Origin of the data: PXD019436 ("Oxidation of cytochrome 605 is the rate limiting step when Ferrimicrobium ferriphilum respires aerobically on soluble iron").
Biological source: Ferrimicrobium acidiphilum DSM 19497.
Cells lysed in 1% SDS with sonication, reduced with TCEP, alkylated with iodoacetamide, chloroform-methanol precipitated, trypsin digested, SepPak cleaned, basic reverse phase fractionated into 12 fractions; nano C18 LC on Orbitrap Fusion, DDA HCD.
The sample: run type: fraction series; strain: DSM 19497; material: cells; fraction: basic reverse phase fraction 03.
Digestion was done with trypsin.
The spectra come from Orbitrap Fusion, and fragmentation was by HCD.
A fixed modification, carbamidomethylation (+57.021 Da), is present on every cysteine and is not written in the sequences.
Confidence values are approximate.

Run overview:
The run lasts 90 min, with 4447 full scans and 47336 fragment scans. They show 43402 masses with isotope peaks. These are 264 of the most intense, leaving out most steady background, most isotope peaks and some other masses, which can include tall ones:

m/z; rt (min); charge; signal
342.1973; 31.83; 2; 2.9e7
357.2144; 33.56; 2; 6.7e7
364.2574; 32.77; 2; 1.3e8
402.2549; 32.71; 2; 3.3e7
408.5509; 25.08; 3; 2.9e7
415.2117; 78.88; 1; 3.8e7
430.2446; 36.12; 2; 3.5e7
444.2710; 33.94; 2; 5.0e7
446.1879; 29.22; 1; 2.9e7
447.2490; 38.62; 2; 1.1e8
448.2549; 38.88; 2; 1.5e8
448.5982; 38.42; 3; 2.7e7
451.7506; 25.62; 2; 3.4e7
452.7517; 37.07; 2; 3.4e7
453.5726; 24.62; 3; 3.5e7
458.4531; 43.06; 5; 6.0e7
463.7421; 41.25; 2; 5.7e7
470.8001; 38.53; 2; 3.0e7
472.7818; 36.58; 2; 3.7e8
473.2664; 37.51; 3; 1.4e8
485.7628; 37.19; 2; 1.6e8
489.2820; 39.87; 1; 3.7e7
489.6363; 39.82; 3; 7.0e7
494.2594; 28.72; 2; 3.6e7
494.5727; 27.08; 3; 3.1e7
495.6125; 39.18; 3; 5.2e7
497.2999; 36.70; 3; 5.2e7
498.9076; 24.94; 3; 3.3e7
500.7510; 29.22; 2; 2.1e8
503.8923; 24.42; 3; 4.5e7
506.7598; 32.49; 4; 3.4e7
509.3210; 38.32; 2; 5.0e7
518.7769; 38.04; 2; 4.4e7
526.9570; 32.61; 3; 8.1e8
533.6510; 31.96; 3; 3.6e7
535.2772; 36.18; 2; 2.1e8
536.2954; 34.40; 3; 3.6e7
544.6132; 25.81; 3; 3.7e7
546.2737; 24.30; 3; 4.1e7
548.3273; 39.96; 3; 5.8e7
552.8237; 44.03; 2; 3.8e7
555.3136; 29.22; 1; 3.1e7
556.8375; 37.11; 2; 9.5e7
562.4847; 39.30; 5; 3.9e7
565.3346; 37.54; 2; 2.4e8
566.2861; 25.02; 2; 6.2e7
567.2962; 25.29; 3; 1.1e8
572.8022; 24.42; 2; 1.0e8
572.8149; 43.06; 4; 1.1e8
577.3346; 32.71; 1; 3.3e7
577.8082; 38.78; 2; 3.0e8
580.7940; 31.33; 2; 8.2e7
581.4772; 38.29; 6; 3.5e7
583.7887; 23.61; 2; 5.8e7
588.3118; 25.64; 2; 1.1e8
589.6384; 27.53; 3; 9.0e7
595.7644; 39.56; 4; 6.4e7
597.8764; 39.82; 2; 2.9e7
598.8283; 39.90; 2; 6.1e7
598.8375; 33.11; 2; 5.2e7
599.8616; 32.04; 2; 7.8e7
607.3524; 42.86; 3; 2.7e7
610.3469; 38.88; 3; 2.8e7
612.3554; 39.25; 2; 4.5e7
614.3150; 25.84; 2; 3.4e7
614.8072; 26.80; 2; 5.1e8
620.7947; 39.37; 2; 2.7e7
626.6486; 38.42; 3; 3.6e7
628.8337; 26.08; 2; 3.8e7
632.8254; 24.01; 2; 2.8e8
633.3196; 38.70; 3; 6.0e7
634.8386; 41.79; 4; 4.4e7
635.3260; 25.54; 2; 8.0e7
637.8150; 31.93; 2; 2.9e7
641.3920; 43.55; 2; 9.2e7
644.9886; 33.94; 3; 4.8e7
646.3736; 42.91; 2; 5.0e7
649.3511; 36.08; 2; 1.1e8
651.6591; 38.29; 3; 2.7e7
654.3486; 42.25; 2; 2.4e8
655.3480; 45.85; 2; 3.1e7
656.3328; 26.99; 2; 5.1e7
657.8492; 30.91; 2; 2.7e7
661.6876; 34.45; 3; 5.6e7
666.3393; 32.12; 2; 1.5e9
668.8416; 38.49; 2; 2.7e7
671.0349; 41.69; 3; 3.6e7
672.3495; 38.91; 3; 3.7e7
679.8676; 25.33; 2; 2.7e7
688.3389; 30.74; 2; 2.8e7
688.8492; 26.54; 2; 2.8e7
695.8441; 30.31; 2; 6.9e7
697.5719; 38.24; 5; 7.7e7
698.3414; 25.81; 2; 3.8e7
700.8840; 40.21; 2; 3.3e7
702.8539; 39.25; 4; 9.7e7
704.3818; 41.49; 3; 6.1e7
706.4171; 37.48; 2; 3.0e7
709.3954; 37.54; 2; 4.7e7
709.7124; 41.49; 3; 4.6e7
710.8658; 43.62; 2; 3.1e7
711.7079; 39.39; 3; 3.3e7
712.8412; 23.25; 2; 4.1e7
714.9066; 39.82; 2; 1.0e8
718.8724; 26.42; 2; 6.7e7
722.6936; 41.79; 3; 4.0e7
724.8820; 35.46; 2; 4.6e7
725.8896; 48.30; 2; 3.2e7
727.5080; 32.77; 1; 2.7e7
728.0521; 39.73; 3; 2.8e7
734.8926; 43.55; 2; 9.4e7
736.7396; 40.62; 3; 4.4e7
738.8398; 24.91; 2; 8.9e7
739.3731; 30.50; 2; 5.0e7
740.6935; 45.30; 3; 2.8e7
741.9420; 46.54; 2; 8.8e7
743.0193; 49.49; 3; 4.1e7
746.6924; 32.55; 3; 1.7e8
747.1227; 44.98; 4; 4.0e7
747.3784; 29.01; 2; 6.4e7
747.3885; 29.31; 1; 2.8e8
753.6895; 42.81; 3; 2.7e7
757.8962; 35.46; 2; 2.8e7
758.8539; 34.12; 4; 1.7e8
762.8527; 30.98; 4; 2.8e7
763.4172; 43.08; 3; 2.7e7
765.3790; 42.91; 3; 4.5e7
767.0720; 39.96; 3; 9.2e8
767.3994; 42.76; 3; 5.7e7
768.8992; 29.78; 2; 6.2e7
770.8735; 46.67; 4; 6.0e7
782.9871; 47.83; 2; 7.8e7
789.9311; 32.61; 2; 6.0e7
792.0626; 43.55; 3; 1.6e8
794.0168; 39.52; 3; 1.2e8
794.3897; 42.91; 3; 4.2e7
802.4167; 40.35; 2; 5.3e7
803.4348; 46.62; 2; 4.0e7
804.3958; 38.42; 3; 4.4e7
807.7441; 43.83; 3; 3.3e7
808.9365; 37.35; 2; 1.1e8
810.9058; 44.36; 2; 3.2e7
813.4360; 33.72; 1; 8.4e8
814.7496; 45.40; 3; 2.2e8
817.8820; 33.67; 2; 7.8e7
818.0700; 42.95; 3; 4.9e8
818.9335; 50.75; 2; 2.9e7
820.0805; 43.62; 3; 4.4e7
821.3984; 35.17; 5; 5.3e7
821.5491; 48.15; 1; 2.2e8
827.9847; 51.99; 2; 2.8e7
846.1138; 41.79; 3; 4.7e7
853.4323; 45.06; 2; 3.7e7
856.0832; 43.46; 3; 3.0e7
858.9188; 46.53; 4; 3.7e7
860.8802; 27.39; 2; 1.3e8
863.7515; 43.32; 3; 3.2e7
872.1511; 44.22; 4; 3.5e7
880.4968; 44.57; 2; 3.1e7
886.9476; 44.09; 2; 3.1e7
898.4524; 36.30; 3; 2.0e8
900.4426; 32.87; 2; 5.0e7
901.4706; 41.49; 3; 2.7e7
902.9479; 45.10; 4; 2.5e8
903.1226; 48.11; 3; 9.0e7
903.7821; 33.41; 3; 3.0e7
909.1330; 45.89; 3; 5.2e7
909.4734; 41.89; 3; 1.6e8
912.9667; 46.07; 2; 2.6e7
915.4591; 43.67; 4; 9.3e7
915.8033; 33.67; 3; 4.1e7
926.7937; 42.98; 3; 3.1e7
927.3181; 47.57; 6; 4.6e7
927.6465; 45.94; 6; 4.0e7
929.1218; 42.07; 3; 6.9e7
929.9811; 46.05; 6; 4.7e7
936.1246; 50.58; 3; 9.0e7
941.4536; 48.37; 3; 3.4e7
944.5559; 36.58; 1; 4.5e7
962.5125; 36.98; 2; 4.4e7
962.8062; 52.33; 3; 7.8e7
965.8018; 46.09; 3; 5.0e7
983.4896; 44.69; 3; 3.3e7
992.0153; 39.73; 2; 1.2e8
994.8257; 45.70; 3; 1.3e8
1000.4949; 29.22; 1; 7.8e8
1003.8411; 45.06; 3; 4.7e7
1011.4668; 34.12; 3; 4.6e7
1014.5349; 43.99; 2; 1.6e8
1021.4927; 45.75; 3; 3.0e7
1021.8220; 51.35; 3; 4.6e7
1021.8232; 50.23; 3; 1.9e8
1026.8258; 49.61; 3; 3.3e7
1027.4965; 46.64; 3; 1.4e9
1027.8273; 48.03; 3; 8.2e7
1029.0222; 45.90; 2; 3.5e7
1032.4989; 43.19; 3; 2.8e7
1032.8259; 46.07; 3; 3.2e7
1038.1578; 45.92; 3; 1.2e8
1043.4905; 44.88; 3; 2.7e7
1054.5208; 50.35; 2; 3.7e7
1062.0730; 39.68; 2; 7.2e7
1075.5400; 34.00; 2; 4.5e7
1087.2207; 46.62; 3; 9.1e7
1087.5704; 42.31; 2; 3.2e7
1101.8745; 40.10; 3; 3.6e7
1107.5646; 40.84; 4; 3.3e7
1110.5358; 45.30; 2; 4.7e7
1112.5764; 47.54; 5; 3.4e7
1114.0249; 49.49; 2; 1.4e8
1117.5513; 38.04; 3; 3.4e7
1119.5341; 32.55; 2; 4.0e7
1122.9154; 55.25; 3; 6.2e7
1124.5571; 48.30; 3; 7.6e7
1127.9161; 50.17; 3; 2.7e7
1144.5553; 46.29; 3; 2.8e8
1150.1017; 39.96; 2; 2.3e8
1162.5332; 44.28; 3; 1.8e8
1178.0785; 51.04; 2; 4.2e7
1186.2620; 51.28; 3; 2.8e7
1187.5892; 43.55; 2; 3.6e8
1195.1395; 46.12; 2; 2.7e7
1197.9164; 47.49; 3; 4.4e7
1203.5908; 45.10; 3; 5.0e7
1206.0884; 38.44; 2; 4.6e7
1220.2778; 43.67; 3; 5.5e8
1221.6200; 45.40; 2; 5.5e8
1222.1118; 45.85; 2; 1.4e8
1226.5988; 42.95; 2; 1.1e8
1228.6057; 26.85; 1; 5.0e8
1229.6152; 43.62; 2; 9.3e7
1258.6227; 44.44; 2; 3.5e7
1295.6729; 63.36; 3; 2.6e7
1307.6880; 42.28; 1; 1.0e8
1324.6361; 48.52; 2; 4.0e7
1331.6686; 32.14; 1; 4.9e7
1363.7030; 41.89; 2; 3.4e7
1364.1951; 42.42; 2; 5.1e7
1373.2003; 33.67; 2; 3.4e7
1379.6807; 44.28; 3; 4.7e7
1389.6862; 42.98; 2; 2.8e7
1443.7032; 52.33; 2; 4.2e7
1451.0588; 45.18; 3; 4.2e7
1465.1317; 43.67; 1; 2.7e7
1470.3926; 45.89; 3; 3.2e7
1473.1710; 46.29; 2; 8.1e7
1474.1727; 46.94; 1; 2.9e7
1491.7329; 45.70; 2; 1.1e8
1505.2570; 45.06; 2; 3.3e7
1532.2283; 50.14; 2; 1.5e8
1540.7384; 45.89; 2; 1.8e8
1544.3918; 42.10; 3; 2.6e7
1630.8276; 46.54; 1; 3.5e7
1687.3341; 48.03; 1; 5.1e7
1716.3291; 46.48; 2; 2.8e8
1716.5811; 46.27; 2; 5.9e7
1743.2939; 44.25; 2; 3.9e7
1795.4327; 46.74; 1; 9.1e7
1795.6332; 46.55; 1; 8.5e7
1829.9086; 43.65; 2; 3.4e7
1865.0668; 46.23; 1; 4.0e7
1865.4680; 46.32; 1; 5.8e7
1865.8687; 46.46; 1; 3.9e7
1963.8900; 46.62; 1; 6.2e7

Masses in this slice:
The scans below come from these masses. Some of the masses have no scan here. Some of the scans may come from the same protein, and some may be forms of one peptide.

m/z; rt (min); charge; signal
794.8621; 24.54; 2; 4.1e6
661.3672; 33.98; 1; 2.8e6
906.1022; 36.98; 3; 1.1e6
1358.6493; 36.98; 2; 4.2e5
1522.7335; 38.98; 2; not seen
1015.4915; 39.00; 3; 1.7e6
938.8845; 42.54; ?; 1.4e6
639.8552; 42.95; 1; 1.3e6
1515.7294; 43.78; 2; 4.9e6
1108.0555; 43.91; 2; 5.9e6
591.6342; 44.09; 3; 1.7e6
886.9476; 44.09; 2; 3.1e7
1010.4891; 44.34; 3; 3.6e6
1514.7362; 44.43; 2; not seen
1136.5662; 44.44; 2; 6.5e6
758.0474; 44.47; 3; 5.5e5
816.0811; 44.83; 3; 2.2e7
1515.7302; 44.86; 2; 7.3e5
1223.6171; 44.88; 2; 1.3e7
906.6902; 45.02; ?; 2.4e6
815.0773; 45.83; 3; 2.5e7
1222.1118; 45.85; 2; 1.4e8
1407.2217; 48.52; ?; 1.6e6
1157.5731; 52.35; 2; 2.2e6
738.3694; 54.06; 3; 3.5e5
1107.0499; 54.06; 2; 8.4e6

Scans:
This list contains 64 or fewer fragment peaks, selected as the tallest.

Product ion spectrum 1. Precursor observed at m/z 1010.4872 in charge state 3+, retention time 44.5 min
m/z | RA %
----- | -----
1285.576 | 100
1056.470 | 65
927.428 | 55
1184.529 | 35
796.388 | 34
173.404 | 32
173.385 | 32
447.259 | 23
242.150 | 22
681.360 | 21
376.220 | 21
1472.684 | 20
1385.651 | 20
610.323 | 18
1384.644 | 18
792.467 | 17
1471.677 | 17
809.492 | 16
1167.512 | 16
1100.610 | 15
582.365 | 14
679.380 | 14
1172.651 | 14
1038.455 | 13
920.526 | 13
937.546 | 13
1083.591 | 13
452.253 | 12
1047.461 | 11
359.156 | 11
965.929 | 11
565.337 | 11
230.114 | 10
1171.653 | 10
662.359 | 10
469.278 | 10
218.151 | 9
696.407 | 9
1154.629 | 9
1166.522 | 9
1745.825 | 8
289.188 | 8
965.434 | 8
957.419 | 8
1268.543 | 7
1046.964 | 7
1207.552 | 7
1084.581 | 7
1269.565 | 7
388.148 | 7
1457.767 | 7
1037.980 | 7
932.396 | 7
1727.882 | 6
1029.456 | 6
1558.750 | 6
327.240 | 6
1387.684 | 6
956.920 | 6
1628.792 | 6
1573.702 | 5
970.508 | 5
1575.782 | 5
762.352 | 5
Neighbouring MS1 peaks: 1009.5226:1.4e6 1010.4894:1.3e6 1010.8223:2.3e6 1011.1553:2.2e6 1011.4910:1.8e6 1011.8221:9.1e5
Interpreted peaks:
* 218.151 = y2
* 289.188 = y3
* 376.220 = y4
* 447.259 = y5
* 610.323 = y6
* 681.360 = y7
* 796.388 = y8
* 927.428 = y9
* 1056.470 = y10
* 1184.529 = y11
* 1285.576 = y12
* 1384.644 = y13
* 1471.677 = y14
* 965.434 = y19++
* 1046.964 = y20++
* 242.150 = b3
* 469.278 = b5
* 582.365 = b6
* 696.407 = b7
* 809.492 = b8
* 937.546 = b9
* 1100.610 = b10
* 1171.653 = b11
* 1038.455 = y10-H2O
* 1166.522 = y11-H2O
* 1268.543 = y12-NH3
* 956.920 = y19-NH3++
* 1385.651 = y26-H2O++
* 452.253 = b5-NH3
* 565.337 = b6-NH3
* 679.380 = b7-NH3
* 792.467 = b8-NH3
* 920.526 = b9-NH3
* 1083.591 = b10-NH3
* 1154.629 = b11-NH3
* 1628.792 = b16-NH3
* 1727.882 = b17-NH3
* 230.114 = int. TQ
* 359.156 = int. TQE
* 388.148 = int. N(+0.98)GNT
* 957.419 = y19-NH3++ 13C
* 965.929 = y19++ 13C
* 1047.461 = y20++ 13C
* 1472.684 = y14 13C
Candidate peptides:
- GLALNLNLQYAN(+0.98)GNTSVTQEMDAYASAAK [75%]
- GLALNLNLQYANGN(+0.98)TSVTQEMDAYASAAK [15%]

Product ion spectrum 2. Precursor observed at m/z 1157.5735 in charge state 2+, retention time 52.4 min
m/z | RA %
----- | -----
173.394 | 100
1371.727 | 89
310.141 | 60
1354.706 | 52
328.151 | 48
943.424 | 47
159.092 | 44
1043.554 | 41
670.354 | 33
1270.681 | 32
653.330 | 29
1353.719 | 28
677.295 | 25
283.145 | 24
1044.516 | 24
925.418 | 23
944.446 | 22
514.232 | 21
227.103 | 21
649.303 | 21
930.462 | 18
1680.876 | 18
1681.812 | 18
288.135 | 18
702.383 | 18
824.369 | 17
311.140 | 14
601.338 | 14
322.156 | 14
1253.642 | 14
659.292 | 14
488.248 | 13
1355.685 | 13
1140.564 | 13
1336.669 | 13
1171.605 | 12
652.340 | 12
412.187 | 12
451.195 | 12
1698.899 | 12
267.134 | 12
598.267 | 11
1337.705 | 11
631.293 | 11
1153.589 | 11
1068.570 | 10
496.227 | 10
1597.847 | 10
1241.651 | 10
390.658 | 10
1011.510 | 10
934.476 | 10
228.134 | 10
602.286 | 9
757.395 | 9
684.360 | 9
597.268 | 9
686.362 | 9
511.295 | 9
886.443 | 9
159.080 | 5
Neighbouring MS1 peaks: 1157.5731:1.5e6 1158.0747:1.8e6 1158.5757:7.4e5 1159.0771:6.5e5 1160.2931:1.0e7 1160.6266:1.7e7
Interpreted peaks:
* 267.134 = y2
* 943.424 = y7
* 228.134 = b3
* 670.354 = b7
* 930.462 = b9
* 1043.554 = b10
* 1270.681 = b12
* 1371.727 = b13
* 1597.847 = b15
* 412.187 = y3-H2O
* 598.267 = y4-H2O
* 925.418 = y7-H2O
* 652.340 = b7-H2O
* 653.330 = b7-NH3
* 1140.564 = b11-NH3
* 1253.642 = b12-NH3
* 1353.719 = b13-H2O
* 1354.706 = b13-NH3
* 1680.876 = b16-H2O
* 227.103 = int. PE
* 283.145 = int. YF-CO
* 288.135 = int. TW
* 310.141 = int. TPE-H2O
* 311.140 = int. YF
* 328.151 = int. TPE
* 451.195 = int. TWY
* 488.248 = int. NPYL
* 514.232 = int. PETW
* 601.338 = int. PYLNL
* 677.295 = int. PETWY
* 702.383 = int. PYLNLT
* 824.369 = int. PETWYF
* 159.092 = W immonium
Candidate peptides:
- LGGVTQNPYLNLTPETWYFT [90%]

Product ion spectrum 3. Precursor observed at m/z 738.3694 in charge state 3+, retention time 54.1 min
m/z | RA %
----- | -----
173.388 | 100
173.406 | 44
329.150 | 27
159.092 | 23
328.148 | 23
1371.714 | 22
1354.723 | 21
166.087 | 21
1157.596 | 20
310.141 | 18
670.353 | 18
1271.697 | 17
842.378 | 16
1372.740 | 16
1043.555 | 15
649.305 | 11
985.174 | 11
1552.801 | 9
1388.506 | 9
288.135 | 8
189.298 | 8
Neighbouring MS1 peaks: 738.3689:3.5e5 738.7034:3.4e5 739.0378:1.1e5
Against scan 2, the neutral mass is about 101.05 Da lighter. The peaks in common include that scan's b7 and b10. Shifted by that mass: scan 2's y2 to 166.087 (y1 here), y7 to 842.378 (y6 here).
Interpreted peaks:
* 166.087 = y1
* 329.150 = y2
* 842.378 = y6
* 670.353 = b7
* 1043.555 = b10
* 1157.596 = b11
* 288.135 = int. TW
* 310.141 = int. TPE-H2O
* 328.148 = int. TPE
* 159.092 = W immonium
Candidate peptides:
- LGGVTQNPYLNLTPETWYF [90%]

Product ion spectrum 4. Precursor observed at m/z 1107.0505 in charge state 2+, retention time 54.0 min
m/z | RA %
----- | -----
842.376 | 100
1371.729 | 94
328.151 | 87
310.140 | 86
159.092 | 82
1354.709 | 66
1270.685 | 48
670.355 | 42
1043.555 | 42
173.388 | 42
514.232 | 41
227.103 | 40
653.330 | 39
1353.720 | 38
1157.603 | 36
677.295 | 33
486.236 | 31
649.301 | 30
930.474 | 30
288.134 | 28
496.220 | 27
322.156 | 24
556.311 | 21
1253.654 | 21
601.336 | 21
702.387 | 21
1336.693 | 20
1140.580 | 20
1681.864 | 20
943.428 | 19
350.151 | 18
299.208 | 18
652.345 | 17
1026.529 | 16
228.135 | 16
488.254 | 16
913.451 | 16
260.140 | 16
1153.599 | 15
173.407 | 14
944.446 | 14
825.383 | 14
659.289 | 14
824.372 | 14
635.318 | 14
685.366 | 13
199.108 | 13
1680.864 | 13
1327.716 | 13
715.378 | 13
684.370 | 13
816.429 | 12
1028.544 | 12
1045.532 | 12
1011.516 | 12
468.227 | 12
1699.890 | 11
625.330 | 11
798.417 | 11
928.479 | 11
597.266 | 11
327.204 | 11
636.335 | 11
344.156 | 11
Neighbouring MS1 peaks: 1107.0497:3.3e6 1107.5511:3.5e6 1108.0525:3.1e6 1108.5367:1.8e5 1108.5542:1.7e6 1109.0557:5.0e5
The same neutral mass as scan 3, in a different charge state and at about the same time. Shared peaks include that scan's b7, b10, b11 and y6.
Interpreted peaks:
* 842.376 = y6
* 943.428 = y7
* 228.135 = b3
* 327.204 = b4
* 556.311 = b6
* 670.355 = b7
* 930.474 = b9
* 1043.555 = b10
* 1157.603 = b11
* 1270.685 = b12
* 1371.729 = b13
* 824.372 = y6-H2O
* 652.345 = b7-H2O
* 653.330 = b7-NH3
* 913.451 = b9-NH3
* 1026.529 = b10-NH3
* 1140.580 = b11-NH3
* 1253.654 = b12-NH3
* 1353.720 = b13-H2O
* 1354.709 = b13-NH3
* 1680.864 = b16-H2O
* 1681.864 = b16-NH3
* 299.208 = a4
* 199.108 = int. TP
* 227.103 = int. PE
* 260.140 = int. TW-CO
* 288.134 = int. TW
* 310.140 = int. TPE-H2O
* 322.156 = int. WY-CO
* 328.151 = int. TPE
* 344.156 = int. TQN
* 350.151 = int. WY
* 488.254 = int. NPYL
* 514.232 = int. PETW
* 601.336 = int. PYLNL
* 677.295 = int. PETWY
* 702.387 = int. PYLNLT
* 159.092 = W immonium
* 825.383 = y6-H2O 13C
Candidate peptides:
- LGGVTQNPYLNLTPETWYF [99%]

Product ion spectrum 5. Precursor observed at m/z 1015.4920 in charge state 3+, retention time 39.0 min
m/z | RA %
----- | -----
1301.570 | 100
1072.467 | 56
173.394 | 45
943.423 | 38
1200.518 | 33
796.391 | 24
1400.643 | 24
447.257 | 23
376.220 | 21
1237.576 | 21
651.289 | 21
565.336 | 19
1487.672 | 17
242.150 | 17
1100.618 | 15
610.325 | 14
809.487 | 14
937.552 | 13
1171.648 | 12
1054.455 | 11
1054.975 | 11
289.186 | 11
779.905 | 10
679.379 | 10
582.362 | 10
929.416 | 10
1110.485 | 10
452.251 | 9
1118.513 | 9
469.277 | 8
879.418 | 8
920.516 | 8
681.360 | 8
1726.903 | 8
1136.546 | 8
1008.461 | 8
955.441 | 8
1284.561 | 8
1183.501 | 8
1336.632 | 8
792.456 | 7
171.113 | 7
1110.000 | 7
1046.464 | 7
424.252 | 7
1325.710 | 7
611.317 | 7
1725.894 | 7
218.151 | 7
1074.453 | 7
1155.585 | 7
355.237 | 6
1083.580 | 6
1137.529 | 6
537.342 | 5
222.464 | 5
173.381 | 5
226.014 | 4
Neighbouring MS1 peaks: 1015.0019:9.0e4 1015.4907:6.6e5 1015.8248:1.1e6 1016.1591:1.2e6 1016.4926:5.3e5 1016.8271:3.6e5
Interpreted peaks:
* 218.151 = y2
* 289.186 = y3
* 376.220 = y4
* 447.257 = y5
* 610.325 = y6
* 681.360 = y7
* 796.391 = y8
* 943.423 = y9
* 1072.467 = y10
* 1200.518 = y11
* 1301.570 = y12
* 651.289 = y12++
* 1400.643 = y13
* 1487.672 = y14
* 1054.455 = y20++
* 1118.513 = y21++
* 171.113 = b2
* 242.150 = b3
* 355.237 = b4
* 469.277 = b5
* 582.362 = b6
* 809.487 = b8
* 937.552 = b9
* 1100.618 = b10
* 1171.648 = b11
* 879.418 = y9-CH4SO
* 1008.461 = y10-CH4SO
* 1183.501 = y11-NH3
* 1237.576 = y12-CH4SO
* 1284.561 = y12-NH3
* 1110.000 = y21-NH3++
* 1336.632 = y25-H2O++
* 452.251 = b5-NH3
* 565.336 = b6-NH3
* 679.379 = b7-NH3
* 792.456 = b8-NH3
* 920.516 = b9-NH3
* 1083.580 = b10-NH3
* 1725.894 = b17-H2O
* 1726.903 = b17-NH3
Candidate peptides:
- GLALNLNLQYANGNTSVTQEM(+15.99)DAYASAAK [99%]

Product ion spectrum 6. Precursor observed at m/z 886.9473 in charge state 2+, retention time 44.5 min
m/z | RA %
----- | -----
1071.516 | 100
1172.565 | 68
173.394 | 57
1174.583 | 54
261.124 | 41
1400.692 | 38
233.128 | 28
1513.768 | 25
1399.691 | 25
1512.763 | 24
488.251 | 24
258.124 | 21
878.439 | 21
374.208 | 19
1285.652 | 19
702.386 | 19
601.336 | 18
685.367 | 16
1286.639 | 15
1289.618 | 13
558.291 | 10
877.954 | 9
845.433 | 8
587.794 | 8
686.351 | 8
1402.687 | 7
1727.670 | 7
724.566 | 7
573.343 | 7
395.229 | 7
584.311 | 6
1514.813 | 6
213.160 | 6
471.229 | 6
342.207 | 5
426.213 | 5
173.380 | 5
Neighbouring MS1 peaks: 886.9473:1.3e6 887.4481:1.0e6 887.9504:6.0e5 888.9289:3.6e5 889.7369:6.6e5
Interpreted peaks:
* 395.229 = y3
* 558.291 = y4
* 1071.516 = y8
* 1172.565 = y9
* 1285.652 = y10
* 1399.691 = y11
* 1512.763 = y12
* 261.124 = b2
* 374.208 = b3
* 488.251 = b4
* 601.336 = b5
* 702.386 = b6
* 471.229 = b4-NH3
* 584.311 = b5-NH3
* 233.128 = a2
* 573.343 = a5
* 878.439 = precursor-NH3++
* 1400.692 = y11 13C
* 1513.768 = y12 13C
Candidate peptides:
- PYLNLTPETWYFTK [99%]

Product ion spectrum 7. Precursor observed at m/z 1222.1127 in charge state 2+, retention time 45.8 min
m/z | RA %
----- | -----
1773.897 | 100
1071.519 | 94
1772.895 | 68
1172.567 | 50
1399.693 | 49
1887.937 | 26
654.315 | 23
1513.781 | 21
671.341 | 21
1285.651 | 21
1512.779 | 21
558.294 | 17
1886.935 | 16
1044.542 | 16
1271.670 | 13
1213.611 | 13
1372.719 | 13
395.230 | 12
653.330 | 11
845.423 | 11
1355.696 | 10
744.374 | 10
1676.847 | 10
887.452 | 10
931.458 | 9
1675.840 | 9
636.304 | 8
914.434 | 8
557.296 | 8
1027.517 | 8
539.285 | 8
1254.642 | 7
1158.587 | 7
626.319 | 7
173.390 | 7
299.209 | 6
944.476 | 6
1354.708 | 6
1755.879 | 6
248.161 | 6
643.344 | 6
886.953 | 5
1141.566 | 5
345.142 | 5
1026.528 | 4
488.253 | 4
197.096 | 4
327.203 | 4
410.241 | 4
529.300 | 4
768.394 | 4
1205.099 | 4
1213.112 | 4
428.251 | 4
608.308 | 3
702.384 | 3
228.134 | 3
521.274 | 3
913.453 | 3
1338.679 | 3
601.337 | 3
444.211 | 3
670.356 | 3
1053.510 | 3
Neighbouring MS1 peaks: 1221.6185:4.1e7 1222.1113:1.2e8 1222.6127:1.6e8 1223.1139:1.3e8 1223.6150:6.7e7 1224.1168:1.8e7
Relative to scan 6, the neutral mass is about 670.33 Da heavier. The peaks in common include scan 6's y3, y4, y8, y9, y10, y11 and y12. Moved by the same mass: that scan's b2 to 931.458 (b9 here), b3 to 1044.542 (b10 here), b4 to 1158.587 (b11 here), b5 to 1271.670 (b12 here), b6 to 1372.719 (b13 here).
Interpreted peaks:
* 248.161 = y2
* 395.230 = y3
* 558.294 = y4
* 744.374 = y5
* 845.423 = y6
* 1071.519 = y8
* 1172.567 = y9
* 1285.651 = y10
* 1399.693 = y11
* 1512.779 = y12
* 1675.840 = y13
* 1772.895 = y14
* 886.953 = y14++
* 1886.935 = y15
* 228.134 = b3
* 327.203 = b4
* 428.251 = b5
* 557.296 = b6
* 671.341 = b7
* 768.394 = b8
* 931.458 = b9
* 1044.542 = b10
* 1158.587 = b11
* 1271.670 = b12
* 1372.719 = b13
* 1053.510 = y8-H2O
* 1755.879 = y14-NH3
* 410.241 = b5-H2O
* 539.285 = b6-H2O
* 653.330 = b7-H2O
* 654.315 = b7-NH3
* 913.453 = b9-H2O
* 914.434 = b9-NH3
* 1026.528 = b10-H2O
* 1027.517 = b10-NH3
* 1141.566 = b11-NH3
* 1254.642 = b12-NH3
* 1354.708 = b13-H2O
* 1355.696 = b13-NH3
* 299.209 = a4
* 529.300 = a6
* 643.344 = a7
* 1213.112 = precursor-H2O++
* 1213.611 = precursor-NH3++
* 345.142 = int. TQ(+0.98)N
* 444.211 = int. VTQ(+0.98)N
* 488.253 = int. NPYL
* 601.337 = int. PYLNL
* 702.384 = int. PYLNLT
* 887.452 = y14++ 13C
* 1513.781 = y12 13C
* 1676.847 = y13 13C
* 1773.897 = y14 13C
* 1887.937 = y15 13C
Candidate peptides:
- LGGVTQ(+0.98)NPYLNLTPETWYFTK [98%]

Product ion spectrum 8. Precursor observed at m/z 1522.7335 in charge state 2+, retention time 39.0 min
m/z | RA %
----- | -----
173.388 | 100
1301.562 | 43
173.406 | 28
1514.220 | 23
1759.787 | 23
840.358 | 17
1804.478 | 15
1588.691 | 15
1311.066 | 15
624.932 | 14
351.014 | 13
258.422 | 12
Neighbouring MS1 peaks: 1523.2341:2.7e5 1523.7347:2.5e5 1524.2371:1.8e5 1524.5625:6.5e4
Interpreted peaks:
* 1301.562 = y12
* 1588.691 = y15
* 1759.787 = y17
* 1514.220 = precursor-NH3++
Candidate peptides:
- GLALNLNLQYANGNTSVTQEM(+15.99)DAYASAAK [60%]
- anything else [40%]

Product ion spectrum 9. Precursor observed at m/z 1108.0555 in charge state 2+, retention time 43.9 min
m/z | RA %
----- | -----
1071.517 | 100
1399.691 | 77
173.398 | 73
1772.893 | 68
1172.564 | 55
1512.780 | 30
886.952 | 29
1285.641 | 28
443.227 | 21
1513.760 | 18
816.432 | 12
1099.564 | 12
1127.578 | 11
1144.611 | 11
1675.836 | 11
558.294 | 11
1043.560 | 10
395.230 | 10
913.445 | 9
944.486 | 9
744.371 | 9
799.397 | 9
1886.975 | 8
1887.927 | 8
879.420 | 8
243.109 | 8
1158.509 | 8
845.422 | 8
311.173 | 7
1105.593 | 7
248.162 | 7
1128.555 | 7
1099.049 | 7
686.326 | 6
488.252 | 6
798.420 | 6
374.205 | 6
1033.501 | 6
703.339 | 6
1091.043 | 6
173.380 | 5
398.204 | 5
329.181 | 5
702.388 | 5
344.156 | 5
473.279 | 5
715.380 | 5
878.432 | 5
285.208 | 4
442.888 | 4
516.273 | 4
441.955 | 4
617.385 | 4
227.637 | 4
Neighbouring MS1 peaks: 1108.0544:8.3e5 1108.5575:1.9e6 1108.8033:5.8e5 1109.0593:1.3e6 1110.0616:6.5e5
Against scan 6, this peptide measures about 442.22 Da heavier. Shared peaks include that scan's y3, y4, y8, y9, y10, y11 and y12. Moved by the same mass: that scan's b2 to 703.339 (b6 here), b3 to 816.432 (b7 here), b5 to 1043.560 (b9 here), b6 to 1144.611 (b10 here).
Interpreted peaks:
* 248.162 = y2
* 395.230 = y3
* 558.294 = y4
* 744.371 = y5
* 845.422 = y6
* 1071.517 = y8
* 1172.564 = y9
* 1285.641 = y10
* 1399.691 = y11
* 1512.780 = y12
* 1675.836 = y13
* 1772.893 = y14
* 886.952 = y14++
* 329.181 = b3
* 443.227 = b4
* 703.339 = b6
* 816.432 = b7
* 1043.560 = b9
* 1144.611 = b10
* 878.432 = y14-NH3++
* 311.173 = b3-H2O
* 686.326 = b6-NH3
* 798.420 = b7-H2O
* 799.397 = b7-NH3
* 913.445 = b8-NH3
* 1127.578 = b10-NH3
* 1099.049 = precursor-H2O++
* 243.109 = int. QN
* 344.156 = int. TQN
* 488.252 = int. NPYL
* 702.388 = int. PYLNLT
Candidate peptides:
- VTQNPYLNLTPETWYFTK [99%]

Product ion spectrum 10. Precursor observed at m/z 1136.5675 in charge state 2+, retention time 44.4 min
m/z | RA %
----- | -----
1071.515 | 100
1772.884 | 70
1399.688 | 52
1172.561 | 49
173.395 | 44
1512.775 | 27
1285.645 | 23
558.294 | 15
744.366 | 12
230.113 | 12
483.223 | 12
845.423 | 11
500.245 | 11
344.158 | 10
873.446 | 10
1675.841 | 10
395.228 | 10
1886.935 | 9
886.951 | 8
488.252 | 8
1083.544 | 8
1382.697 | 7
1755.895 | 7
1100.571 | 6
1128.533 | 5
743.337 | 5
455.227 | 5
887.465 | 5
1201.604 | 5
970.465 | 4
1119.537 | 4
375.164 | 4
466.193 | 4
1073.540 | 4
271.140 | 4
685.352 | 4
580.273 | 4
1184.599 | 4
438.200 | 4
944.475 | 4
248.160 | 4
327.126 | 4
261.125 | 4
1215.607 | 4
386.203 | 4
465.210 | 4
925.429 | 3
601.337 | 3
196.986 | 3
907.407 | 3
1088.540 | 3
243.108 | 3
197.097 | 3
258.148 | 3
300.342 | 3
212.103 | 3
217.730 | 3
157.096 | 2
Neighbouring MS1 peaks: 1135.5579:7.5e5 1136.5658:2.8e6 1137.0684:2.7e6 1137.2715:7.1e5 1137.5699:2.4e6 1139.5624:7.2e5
Against scan 9, the neutral mass is about 57.02 Da heavier. Shared peaks include that scan's y8, y9, y10, y11, y12, y13, y14 and y14++. Moved by the same mass: scan 9's b3 to 386.203 (b4 here), b4 to 500.245 (b5 here), b7 to 873.446 (b8 here), b9 to 1100.571 (b10 here).
Interpreted peaks:
* 248.160 = y2
* 395.228 = y3
* 558.294 = y4
* 744.366 = y5
* 845.423 = y6
* 1071.515 = y8
* 1172.561 = y9
* 1285.645 = y10
* 1399.688 = y11
* 1512.775 = y12
* 1675.841 = y13
* 1772.884 = y14
* 886.951 = y14++
* 1886.935 = y15
* 157.096 = b2
* 258.148 = b3
* 386.203 = b4
* 500.245 = b5
* 873.446 = b8
* 1100.571 = b10
* 483.223 = b5-NH3
* 580.273 = b6-NH3
* 743.337 = b7-NH3
* 970.465 = b9-NH3
* 1083.544 = b10-NH3
* 1184.599 = b11-NH3
* 212.103 = int. NP
* 230.113 = int. TQ
* 243.108 = int. QN
* 261.125 = int. PY
* 344.158 = int. TQN
* 375.164 = int. NPY
* 488.252 = int. NPYL
* 601.337 = int. PYLNL
Candidate peptides:
- GVTQNPYLNLTPETWYFTK [99%]

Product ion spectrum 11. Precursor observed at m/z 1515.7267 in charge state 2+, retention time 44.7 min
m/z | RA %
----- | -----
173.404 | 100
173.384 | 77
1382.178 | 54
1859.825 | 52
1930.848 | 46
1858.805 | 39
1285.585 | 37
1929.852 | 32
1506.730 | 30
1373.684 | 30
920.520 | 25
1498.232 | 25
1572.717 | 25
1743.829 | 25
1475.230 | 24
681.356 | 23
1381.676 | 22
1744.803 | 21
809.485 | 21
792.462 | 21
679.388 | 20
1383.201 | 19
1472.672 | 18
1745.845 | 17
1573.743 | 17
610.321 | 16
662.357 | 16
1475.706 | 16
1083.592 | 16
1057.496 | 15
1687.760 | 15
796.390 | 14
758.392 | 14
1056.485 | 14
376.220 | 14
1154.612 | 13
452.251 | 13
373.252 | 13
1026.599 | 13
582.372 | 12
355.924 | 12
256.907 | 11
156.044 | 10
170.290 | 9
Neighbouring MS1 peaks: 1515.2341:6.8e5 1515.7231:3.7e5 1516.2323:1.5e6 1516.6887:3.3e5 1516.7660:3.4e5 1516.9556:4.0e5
Against scan 5, this peptide measures about 14.02 Da lighter. Recurring here: that scan's b6, b8, y4, y6, y7 and y8.
Interpreted peaks:
* 376.220 = y4
* 610.321 = y6
* 681.356 = y7
* 796.390 = y8
* 1056.485 = y10
* 1285.585 = y12
* 1572.717 = y15
* 1687.760 = y16
* 1744.803 = y17
* 1859.825 = y18
* 1930.848 = y19
* 582.372 = b6
* 809.485 = b8
* 1745.845 = b17
* 452.251 = b5-NH3
* 679.388 = b7-NH3
* 792.462 = b8-NH3
* 920.520 = b9-NH3
* 1083.592 = b10-NH3
* 1154.612 = b11-NH3
* 1506.730 = precursor-H2O++
* 1057.496 = y10 13C
Candidate peptides:
- GLALNLNLQYAN(+0.98)GN(+0.98)TSVTQEMDAYASAAK [60%]
- GLALNLNLQYAN(+0.98)GNTSVTQ(+0.98)EMDAYASAAK [15%]
- GLALNLNLQYANGN(+0.98)TSVTQEMDAYASAAK as its M+1 isotope [5%]
- anything else [20%]

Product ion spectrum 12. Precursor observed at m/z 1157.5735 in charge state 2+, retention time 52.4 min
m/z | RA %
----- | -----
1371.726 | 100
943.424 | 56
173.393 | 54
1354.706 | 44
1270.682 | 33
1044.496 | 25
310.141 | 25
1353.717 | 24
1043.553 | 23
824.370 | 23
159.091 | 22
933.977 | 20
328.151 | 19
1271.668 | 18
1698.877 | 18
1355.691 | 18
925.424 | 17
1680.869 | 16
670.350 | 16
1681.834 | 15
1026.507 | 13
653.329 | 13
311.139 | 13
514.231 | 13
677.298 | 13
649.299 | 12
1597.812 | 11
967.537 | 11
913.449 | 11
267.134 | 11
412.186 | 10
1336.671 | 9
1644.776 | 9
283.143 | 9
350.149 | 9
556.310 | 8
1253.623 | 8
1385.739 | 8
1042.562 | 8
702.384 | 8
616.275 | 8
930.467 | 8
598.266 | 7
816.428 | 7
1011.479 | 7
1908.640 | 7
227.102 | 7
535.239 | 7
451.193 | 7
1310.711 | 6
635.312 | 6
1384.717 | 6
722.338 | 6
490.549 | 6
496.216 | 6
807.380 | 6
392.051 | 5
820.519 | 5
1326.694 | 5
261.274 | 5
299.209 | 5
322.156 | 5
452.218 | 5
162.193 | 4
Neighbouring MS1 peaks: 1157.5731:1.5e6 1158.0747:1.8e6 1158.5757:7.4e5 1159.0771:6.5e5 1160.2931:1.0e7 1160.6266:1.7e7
Same precursor as scan 2 and at about the same time. The peaks in common include that scan's b7, b9, b10, b12, b13, y2 and y7.
Interpreted peaks:
* 267.134 = y2
* 616.275 = y4
* 943.424 = y7
* 1644.776 = y13
* 556.310 = b6
* 670.350 = b7
* 930.467 = b9
* 1043.553 = b10
* 1270.682 = b12
* 1371.726 = b13
* 1597.812 = b15
* 1698.877 = b16
* 412.186 = y3-H2O
* 598.266 = y4-H2O
* 653.329 = b7-NH3
* 913.449 = b9-NH3
* 1353.717 = b13-H2O
* 1354.706 = b13-NH3
* 1680.869 = b16-H2O
* 1681.834 = b16-NH3
* 227.102 = int. PE
* 283.143 = int. YF-CO
* 310.141 = int. TPE-H2O
* 311.139 = int. YF
* 322.156 = int. WY-CO
* 328.151 = int. TPE
* 350.149 = int. WY
* 514.231 = int. PETW
* 677.298 = int. PETWY
* 702.384 = int. PYLNLT
* 159.091 = W immonium
Candidate peptides:
- LGGVTQNPYLNLTPETWYFT [90%]

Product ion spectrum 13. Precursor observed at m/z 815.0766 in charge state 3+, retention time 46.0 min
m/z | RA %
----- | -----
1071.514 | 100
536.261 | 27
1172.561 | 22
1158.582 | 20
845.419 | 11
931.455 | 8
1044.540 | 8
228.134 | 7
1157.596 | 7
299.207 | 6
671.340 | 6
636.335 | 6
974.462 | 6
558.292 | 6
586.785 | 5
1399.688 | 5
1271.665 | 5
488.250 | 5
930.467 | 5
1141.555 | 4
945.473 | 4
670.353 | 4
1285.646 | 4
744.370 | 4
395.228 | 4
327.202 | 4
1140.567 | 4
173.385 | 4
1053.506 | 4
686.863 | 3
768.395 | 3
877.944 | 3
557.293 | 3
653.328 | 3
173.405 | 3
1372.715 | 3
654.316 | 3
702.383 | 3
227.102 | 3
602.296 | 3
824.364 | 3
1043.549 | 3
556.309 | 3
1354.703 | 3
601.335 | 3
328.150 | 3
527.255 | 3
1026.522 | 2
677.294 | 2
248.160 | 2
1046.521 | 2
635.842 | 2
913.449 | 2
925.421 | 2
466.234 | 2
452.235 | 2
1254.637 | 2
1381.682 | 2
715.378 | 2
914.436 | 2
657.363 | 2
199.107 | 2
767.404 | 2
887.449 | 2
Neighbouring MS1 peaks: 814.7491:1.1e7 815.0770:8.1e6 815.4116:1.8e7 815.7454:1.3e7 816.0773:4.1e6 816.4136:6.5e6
Interpreted peaks:
* 248.160 = y2
* 395.228 = y3
* 558.292 = y4
* 744.370 = y5
* 845.419 = y6
* 974.462 = y7
* 1071.514 = y8
* 536.261 = y8++
* 1172.561 = y9
* 586.785 = y9++
* 1285.646 = y10
* 1399.688 = y11
* 228.134 = b3
* 327.202 = b4
* 556.309 = b6
* 671.340 = b7
* 768.395 = b8
* 931.455 = b9
* 1044.540 = b10
* 1158.582 = b11
* 1271.665 = b12
* 1372.715 = b13
* 1053.506 = y8-H2O
* 527.255 = y8-H2O++
* 1381.682 = y11-H2O
* 877.944 = y14-H2O++
* 653.328 = b7-H2O
* 913.449 = b9-H2O
* 1026.522 = b10-H2O
* 1140.567 = b11-H2O
* 1141.555 = b11-NH3
* 1254.637 = b12-NH3
* 1354.703 = b13-H2O
* 299.207 = a4
* 199.107 = int. TP
* 227.102 = int. PE
* 328.150 = int. TPE
* 488.250 = int. PYLN
* 601.335 = int. PYLNL
* 677.294 = int. PETWY
* 702.383 = int. PYLNLT
* 824.364 = int. PETWYF
Candidate peptides:
- LGGVTQN(+0.98)PYLNLTPETWYFTK [45%]
- LGGVTQ(+0.98)NPYLNLTPETWYFTK [40%]
- anything else [15%]

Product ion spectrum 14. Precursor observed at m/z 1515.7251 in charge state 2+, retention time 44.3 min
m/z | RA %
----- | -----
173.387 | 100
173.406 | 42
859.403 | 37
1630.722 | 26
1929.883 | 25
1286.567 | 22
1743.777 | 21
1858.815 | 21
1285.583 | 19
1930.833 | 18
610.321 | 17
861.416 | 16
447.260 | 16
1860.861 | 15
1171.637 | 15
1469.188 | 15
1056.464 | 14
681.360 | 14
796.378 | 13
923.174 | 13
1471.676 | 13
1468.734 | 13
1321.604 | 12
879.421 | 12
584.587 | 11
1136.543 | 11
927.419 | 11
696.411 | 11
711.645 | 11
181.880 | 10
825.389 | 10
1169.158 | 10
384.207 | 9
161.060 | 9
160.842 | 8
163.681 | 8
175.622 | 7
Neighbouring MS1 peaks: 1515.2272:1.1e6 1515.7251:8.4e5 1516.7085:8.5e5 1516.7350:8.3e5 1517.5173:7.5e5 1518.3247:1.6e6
Interpreted peaks:
* 447.260 = y5
* 610.321 = y6
* 681.360 = y7
* 796.378 = y8
* 927.419 = y9
* 1056.464 = y10
* 1285.583 = y12
* 1471.676 = y14
* 1743.777 = y17
* 1858.815 = y18
* 1929.883 = y19
* 696.411 = b7
* 1171.637 = b11
Candidate peptides:
- GLALNLNLQYAN(+0.98)GNTSVTQEMDAYASAAK as its M+1 isotope [50%]
- GLALNLNLQ(+0.98)YAN(+0.98)GNTSVTQEMDAYASAAK [30%]
- anything else [20%]

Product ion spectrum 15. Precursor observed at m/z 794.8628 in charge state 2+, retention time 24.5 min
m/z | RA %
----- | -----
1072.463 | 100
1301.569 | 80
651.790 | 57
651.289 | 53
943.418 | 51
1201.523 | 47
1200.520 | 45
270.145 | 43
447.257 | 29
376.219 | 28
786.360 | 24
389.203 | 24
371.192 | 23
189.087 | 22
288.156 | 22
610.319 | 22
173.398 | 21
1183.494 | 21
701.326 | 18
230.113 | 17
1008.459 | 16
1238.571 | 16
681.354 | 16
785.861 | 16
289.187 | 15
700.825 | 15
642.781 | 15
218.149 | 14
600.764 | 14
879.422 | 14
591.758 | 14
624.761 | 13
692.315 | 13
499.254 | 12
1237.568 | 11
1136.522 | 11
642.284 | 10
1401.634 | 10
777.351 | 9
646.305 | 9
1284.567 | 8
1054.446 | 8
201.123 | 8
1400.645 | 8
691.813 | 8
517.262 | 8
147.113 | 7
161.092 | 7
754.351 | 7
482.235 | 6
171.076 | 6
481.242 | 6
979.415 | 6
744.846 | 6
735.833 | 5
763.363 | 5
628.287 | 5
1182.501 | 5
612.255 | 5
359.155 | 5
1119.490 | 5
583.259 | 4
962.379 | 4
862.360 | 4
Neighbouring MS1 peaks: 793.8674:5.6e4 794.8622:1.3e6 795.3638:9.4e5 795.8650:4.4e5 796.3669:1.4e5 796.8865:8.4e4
Relative to scan 5, the neutral mass is about 1455.74 Da lighter. The peaks in common include scan 5's y6, y7, y9, y10, y11, y12, y12++ and y13.
Interpreted peaks:
* 147.113 = y1
* 218.149 = y2
* 289.187 = y3
* 376.219 = y4
* 447.257 = y5
* 610.319 = y6
* 681.354 = y7
* 943.418 = y9
* 1072.463 = y10
* 1200.520 = y11
* 600.764 = y11++
* 1301.569 = y12
* 651.289 = y12++
* 1400.645 = y13
* 700.825 = y13++
* 189.087 = b2
* 288.156 = b3
* 389.203 = b4
* 517.262 = b5
* 646.305 = b6
* 201.123 = y2-NH3
* 879.422 = y9-CH4SO
* 1008.459 = y10-CH4SO
* 1054.446 = y10-H2O
* 1136.522 = y11-CH4SO
* 1182.501 = y11-H2O
* 1183.494 = y11-NH3
* 591.758 = y11-H2O++
* 1237.568 = y12-CH4SO
* 642.284 = y12-H2O++
* 642.781 = y12-NH3++
* 691.813 = y13-H2O++
* 692.315 = y13-NH3++
* 171.076 = b2-H2O
* 270.145 = b3-H2O
* 371.192 = b4-H2O
* 499.254 = b5-H2O
* 962.379 = b9-NH3
* 161.092 = a2
* 785.861 = precursor-H2O++
* 230.113 = int. TQ
* 359.155 = int. TQE
* 651.790 = y12++ 13C
* 701.326 = y13++ 13C
* 786.360 = precursor-H2O++ 13C
* 1201.523 = y11 13C
* 1238.571 = y12-CH4SO 13C
Candidate peptides:
- TSVTQEM(+15.99)DAYASAAK [99%]

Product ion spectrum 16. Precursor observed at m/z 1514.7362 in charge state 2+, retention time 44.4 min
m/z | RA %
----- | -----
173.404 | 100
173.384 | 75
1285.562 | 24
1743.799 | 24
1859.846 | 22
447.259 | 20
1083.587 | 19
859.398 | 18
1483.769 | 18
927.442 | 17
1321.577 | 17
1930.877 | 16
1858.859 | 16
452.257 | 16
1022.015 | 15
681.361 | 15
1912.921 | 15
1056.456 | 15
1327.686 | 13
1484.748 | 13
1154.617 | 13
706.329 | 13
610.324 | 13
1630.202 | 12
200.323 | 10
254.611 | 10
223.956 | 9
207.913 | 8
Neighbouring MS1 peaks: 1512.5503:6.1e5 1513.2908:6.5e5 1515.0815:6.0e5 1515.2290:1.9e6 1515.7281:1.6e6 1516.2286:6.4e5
Compared with scan 5, the neutral mass is about 16.00 Da lighter. The peaks in common include that scan's y5, y6 and y7.
Interpreted peaks:
* 447.259 = y5
* 610.324 = y6
* 681.361 = y7
* 1743.799 = y17
* 452.257 = b5-NH3
* 1083.587 = b10-NH3
* 1154.617 = b11-NH3
Candidate peptides:
- GLALNLNLQYANGNTSVTQEMDAYASAAK [90%]

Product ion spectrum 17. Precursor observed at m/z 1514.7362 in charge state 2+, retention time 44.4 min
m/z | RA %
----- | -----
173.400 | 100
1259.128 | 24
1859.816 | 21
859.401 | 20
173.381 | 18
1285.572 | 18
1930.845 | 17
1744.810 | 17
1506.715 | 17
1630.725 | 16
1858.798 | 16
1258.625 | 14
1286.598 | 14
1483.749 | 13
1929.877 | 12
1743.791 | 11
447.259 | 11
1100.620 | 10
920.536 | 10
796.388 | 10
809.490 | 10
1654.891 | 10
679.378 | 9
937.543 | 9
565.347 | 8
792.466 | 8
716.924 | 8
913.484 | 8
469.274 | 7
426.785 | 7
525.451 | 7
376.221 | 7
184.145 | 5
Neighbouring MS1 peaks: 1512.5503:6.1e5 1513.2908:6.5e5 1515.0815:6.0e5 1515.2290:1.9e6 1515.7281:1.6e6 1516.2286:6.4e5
Against scan 5, the neutral mass is about 16.00 Da lighter. The peaks in common include scan 5's b5, b8, b9, b10, y4, y5 and y8. Shifted by that mass: that scan's y12 to 1285.572.
Interpreted peaks:
* 376.221 = y4
* 447.259 = y5
* 796.388 = y8
* 1285.572 = y12
* 1743.791 = y17
* 469.274 = b5
* 809.490 = b8
* 937.543 = b9
* 1100.620 = b10
* 679.378 = b7-NH3
* 792.466 = b8-NH3
* 920.536 = b9-NH3
Candidate peptides:
- GLALNLNLQYANGNTSVTQEMDAYASAAK [90%]

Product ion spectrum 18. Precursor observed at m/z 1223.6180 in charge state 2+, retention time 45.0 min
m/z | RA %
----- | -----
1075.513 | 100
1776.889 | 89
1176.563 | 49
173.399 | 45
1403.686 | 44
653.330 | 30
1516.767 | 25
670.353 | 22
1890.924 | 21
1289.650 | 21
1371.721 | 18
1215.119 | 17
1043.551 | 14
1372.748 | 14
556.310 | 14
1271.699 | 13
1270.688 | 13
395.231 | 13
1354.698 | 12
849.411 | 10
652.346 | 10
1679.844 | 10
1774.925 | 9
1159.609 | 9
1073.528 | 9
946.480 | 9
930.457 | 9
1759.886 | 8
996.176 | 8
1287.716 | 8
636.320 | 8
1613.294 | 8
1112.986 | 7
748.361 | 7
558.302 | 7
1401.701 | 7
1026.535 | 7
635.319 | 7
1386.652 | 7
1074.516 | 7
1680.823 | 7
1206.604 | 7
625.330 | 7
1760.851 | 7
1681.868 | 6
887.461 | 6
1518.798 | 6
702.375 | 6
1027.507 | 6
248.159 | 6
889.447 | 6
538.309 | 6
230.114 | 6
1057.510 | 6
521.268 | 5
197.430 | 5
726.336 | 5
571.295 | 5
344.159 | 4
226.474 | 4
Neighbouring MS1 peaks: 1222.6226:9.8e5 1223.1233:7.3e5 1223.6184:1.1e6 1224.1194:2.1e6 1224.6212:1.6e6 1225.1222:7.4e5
Against scan 7, this peptide measures about 3.01 Da heavier. The peaks in common include that scan's y2, y3 and y4.
Interpreted peaks:
* 248.159 = y2
* 395.231 = y3
* 558.302 = y4
* 748.361 = y5
* 849.411 = y6
* 1075.513 = y8
* 1176.563 = y9
* 1289.650 = y10
* 1403.686 = y11
* 1516.767 = y12
* 1679.844 = y13
* 1776.889 = y14
* 1890.924 = y15
* 556.310 = b6
* 670.353 = b7
* 930.457 = b9
* 1043.551 = b10
* 1270.688 = b12
* 1371.721 = b13
* 1057.510 = y8-H2O
* 636.320 = y10-H2O++
* 1386.652 = y11-NH3
* 1759.886 = y14-NH3
* 538.309 = b6-H2O
* 652.346 = b7-H2O
* 653.330 = b7-NH3
* 1026.535 = b10-NH3
* 1354.698 = b13-NH3
* 1681.868 = b16-NH3
* 1215.119 = precursor-NH3++
* 230.114 = int. TQ
* 344.159 = int. TQN
* 1271.699 = b12 13C
Candidate peptides:
- LGGVTQNPYLNLTPETW(+3.99)YFTK [90%]

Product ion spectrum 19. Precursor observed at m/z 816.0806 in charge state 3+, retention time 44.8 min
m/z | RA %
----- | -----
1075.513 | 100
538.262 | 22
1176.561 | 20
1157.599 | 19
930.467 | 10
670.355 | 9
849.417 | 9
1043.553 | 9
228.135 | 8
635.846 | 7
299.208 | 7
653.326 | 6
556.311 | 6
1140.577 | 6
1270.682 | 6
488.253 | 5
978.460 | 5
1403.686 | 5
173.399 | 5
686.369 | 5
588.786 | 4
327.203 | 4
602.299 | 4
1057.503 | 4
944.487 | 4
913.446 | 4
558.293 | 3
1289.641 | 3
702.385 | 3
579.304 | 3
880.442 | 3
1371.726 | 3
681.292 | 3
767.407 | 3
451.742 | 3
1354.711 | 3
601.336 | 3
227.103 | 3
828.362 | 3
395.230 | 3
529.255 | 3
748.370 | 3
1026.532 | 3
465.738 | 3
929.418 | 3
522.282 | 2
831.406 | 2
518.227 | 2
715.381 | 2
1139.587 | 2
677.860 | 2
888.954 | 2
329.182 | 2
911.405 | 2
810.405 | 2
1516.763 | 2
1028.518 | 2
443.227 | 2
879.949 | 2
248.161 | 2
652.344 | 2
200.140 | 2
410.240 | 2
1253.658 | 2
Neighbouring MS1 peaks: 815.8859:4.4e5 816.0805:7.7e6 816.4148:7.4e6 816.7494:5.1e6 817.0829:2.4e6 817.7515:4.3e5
Same neutral mass as scan 18, in a different charge state and at about the same time. Shared peaks include that scan's y4, y5, y6, y8, y9, y10, y11 and y12.
Interpreted peaks:
* 248.161 = y2
* 395.230 = y3
* 558.293 = y4
* 748.370 = y5
* 849.417 = y6
* 978.460 = y7
* 1075.513 = y8
* 538.262 = y8++
* 1176.561 = y9
* 588.786 = y9++
* 1289.641 = y10
* 1403.686 = y11
* 1516.763 = y12
* 888.954 = y14++
* 228.135 = b3
* 327.203 = b4
* 556.311 = b6
* 670.355 = b7
* 767.407 = b8
* 930.467 = b9
* 1043.553 = b10
* 1157.599 = b11
* 1270.682 = b12
* 1371.726 = b13
* 831.406 = y6-H2O
* 1057.503 = y8-H2O
* 529.255 = y8-H2O++
* 879.949 = y14-H2O++
* 880.442 = y14-NH3++
* 410.240 = b5-H2O
* 652.344 = b7-H2O
* 653.326 = b7-NH3
* 913.446 = b9-NH3
* 1026.532 = b10-NH3
* 1139.587 = b11-H2O
* 1140.577 = b11-NH3
* 1253.658 = b12-NH3
* 1354.711 = b13-NH3
* 200.140 = a3
* 299.208 = a4
* 810.405 = precursor-NH3+++
* 227.103 = int. PE
* 329.182 = int. VTQ
* 443.227 = int. VTQN
* 488.253 = int. NPYL
* 518.227 = int. PETW(+3.99)
* 601.336 = int. PYLNL
* 681.292 = int. PETW(+3.99)Y
* 702.385 = int. PYLNLT
* 828.362 = int. PETW(+3.99)YF
Candidate peptides:
- LGGVTQNPYLNLTPETW(+3.99)YFTK [90%]

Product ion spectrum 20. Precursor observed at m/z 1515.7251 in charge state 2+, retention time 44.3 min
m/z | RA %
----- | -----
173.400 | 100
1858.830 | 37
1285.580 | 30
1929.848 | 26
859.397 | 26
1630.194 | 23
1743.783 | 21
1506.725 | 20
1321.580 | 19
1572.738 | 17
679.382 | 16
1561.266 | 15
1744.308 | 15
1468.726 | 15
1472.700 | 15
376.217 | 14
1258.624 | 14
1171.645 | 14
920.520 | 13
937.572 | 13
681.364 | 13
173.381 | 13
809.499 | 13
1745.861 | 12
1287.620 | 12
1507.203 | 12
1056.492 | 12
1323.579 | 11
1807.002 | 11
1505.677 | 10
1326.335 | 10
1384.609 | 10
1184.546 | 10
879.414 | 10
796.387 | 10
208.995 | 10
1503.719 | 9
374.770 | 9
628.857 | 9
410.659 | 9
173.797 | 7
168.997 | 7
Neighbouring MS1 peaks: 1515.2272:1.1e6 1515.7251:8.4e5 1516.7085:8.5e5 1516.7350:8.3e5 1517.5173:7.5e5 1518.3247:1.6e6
Interpreted peaks:
* 376.217 = y4
* 681.364 = y7
* 796.387 = y8
* 1056.492 = y10
* 1184.546 = y11
* 1285.580 = y12
* 1572.738 = y15
* 1743.783 = y17
* 1858.830 = y18
* 1929.848 = y19
* 809.499 = b8
* 1171.645 = b11
* 679.382 = b7-NH3
* 920.520 = b9-NH3
* 1506.725 = precursor-NH3++
Candidate peptides:
- GLALNLNLQYAN(+0.98)GNTSVTQEMDAYASAAK as its M+1 isotope [55%]
- GLALNLNLQ(+0.98)YAN(+0.98)GNTSVTQEMDAYASAAK [30%]
- anything else [15%]

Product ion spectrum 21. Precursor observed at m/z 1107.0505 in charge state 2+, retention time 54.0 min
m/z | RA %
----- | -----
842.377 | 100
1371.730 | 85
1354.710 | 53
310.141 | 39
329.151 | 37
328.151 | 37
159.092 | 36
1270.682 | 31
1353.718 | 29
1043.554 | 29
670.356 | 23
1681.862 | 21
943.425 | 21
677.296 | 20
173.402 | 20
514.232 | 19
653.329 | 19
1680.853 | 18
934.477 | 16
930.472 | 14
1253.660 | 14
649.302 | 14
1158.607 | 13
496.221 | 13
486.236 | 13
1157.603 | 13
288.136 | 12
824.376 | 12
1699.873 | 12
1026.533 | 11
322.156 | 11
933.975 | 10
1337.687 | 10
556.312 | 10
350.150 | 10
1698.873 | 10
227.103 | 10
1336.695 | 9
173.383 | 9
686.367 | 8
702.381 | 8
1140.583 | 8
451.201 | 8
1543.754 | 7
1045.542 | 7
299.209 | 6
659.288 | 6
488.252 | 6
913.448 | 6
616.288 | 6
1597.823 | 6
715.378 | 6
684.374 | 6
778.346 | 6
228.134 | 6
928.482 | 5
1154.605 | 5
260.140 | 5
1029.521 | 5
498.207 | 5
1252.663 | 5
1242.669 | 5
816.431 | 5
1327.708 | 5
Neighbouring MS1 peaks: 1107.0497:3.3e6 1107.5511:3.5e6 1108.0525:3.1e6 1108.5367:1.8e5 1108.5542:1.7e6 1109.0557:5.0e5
Same precursor as scan 4 and at about the same time. Shared peaks include scan 4's b7, b9, b10, b11, b12, b13, y6 and y7.
Interpreted peaks:
* 329.151 = y2
* 842.377 = y6
* 943.425 = y7
* 1543.754 = y12
* 228.134 = b3
* 556.312 = b6
* 670.356 = b7
* 930.472 = b9
* 1043.554 = b10
* 1157.603 = b11
* 1270.682 = b12
* 1371.730 = b13
* 1597.823 = b15
* 1698.873 = b16
* 824.376 = y6-H2O
* 653.329 = b7-NH3
* 913.448 = b9-NH3
* 1026.533 = b10-NH3
* 1140.583 = b11-NH3
* 1252.663 = b12-H2O
* 1253.660 = b12-NH3
* 1353.718 = b13-H2O
* 1354.710 = b13-NH3
* 1680.853 = b16-H2O
* 1681.862 = b16-NH3
* 227.103 = int. PE
* 260.140 = int. TW-CO
* 288.136 = int. TW
* 310.141 = int. TPE-H2O
* 322.156 = int. WY-CO
* 328.151 = int. TPE
* 350.150 = int. WY
* 451.201 = int. TWY
* 488.252 = int. NPYL
* 514.232 = int. PETW
* 677.296 = int. PETWY
* 702.381 = int. PYLNLT
* 159.092 = W immonium
* 1158.607 = b11 13C
* 1699.873 = b16 13C
Candidate peptides:
- LGGVTQNPYLNLTPETWYF [99%]

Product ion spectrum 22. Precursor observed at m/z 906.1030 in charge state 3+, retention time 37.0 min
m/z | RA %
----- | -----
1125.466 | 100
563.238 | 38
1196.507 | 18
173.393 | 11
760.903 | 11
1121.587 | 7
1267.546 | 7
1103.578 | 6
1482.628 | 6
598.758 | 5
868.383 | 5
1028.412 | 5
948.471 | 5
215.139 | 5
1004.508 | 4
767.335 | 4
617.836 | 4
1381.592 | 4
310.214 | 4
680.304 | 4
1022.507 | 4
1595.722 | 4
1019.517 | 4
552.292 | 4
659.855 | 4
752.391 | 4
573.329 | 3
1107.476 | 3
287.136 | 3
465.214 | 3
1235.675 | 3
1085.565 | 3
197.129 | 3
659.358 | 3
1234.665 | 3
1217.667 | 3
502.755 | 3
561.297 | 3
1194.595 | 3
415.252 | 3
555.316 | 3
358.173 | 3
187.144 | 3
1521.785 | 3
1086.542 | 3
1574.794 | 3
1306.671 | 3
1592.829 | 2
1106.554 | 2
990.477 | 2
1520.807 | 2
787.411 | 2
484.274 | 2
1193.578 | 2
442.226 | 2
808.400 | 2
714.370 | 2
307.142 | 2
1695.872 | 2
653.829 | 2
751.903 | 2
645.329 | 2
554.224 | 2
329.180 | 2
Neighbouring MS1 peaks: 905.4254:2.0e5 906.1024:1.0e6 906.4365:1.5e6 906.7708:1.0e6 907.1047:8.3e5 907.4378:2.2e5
Interpreted peaks:
* 307.142 = y2
* 465.214 = y4
* 680.304 = y6
* 767.335 = y7
* 868.383 = y8
* 1028.412 = y9
* 1125.466 = y10
* 563.238 = y10++
* 1196.507 = y11
* 598.758 = y11++
* 1267.546 = y12
* 1381.592 = y13
* 1482.628 = y14
* 1595.722 = y15
* 215.139 = b2
* 415.252 = b4
* 573.329 = b6
* 1022.507 = b10
* 1121.587 = b11
* 1234.665 = b12
* 1520.807 = b15
* 1107.476 = y10-H2O
* 554.224 = y10-H2O++
* 197.129 = b2-H2O
* 310.214 = b3-H2O
* 484.274 = b5-H2O
* 555.316 = b6-H2O
* 1004.508 = b10-H2O
* 1103.578 = b11-H2O
* 1574.794 = b16-NH3
* 187.144 = a2
* 287.136 = int. TNA
* 329.180 = int. ITN
* 358.173 = int. TNAA
* 1235.675 = b12 13C
Candidate peptides:
- ITLSSASFNTVITNAAPCTSSQASCK [99%]

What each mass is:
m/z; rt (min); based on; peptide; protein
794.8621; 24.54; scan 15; TSVTQEM(+15.99)DAYASAAK; oppA
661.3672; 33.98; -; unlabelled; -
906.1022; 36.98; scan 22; ITLSSASFNTVITNAAPCTSSQASCK; oppA
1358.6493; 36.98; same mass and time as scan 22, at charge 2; ITLSSASFNTVITNAAPCTSSQASCK; oppA
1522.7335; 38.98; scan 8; GLALNLNLQYANGNTSVTQEM(+15.99)DAYASAAK (uncertain); oppA, if the peptide is right
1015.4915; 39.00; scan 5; GLALNLNLQYANGNTSVTQEM(+15.99)DAYASAAK; oppA
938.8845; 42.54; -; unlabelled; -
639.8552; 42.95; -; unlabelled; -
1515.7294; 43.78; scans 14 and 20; GLALNLNLQYAN(+0.98)GNTSVTQEMDAYASAAK as its M+1 isotope (uncertain); oppA
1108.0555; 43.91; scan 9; VTQNPYLNLTPETWYFTK; oppA
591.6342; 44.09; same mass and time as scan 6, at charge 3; PYLNLTPETWYFTK; oppA
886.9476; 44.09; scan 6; PYLNLTPETWYFTK; oppA
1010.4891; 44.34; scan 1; GLALNLNLQYAN(+0.98)GNTSVTQEMDAYASAAK (site uncertain); oppA
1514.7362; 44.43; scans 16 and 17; GLALNLNLQYANGNTSVTQEMDAYASAAK; oppA
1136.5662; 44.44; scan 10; GVTQNPYLNLTPETWYFTK; oppA
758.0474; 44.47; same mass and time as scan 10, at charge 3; GVTQNPYLNLTPETWYFTK; oppA
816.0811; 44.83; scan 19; LGGVTQNPYLNLTPETW(+3.99)YFTK; oppA
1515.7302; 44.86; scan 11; GLALNLNLQYAN(+0.98)GN(+0.98)TSVTQEMDAYASAAK (uncertain); oppA, if the peptide is right
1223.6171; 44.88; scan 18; LGGVTQNPYLNLTPETW(+3.99)YFTK; oppA
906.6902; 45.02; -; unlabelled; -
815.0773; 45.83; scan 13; LGGVTQN(+0.98)PYLNLTPETWYFTK (site uncertain); oppA
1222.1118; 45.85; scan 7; LGGVTQ(+0.98)NPYLNLTPETWYFTK; oppA
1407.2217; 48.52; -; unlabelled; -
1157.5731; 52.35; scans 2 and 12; LGGVTQNPYLNLTPETWYFT; oppA
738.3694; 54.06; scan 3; LGGVTQNPYLNLTPETWYF; oppA
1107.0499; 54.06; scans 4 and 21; LGGVTQNPYLNLTPETWYF; oppA

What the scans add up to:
- Scans 1, 2, 3, 4, 5, 6, 7, 9, 10, 12, 13, 15, 16, 17, 18, 19, 20, 21 and 22: 9 peptides of Periplasmic oligopeptide-binding protein (oppA, A0A0D8FXN5). These scans cover residues 460-488, 494-519 and 606-626 of its 626 residues. Scans 8, 11 and 14 may belong here too.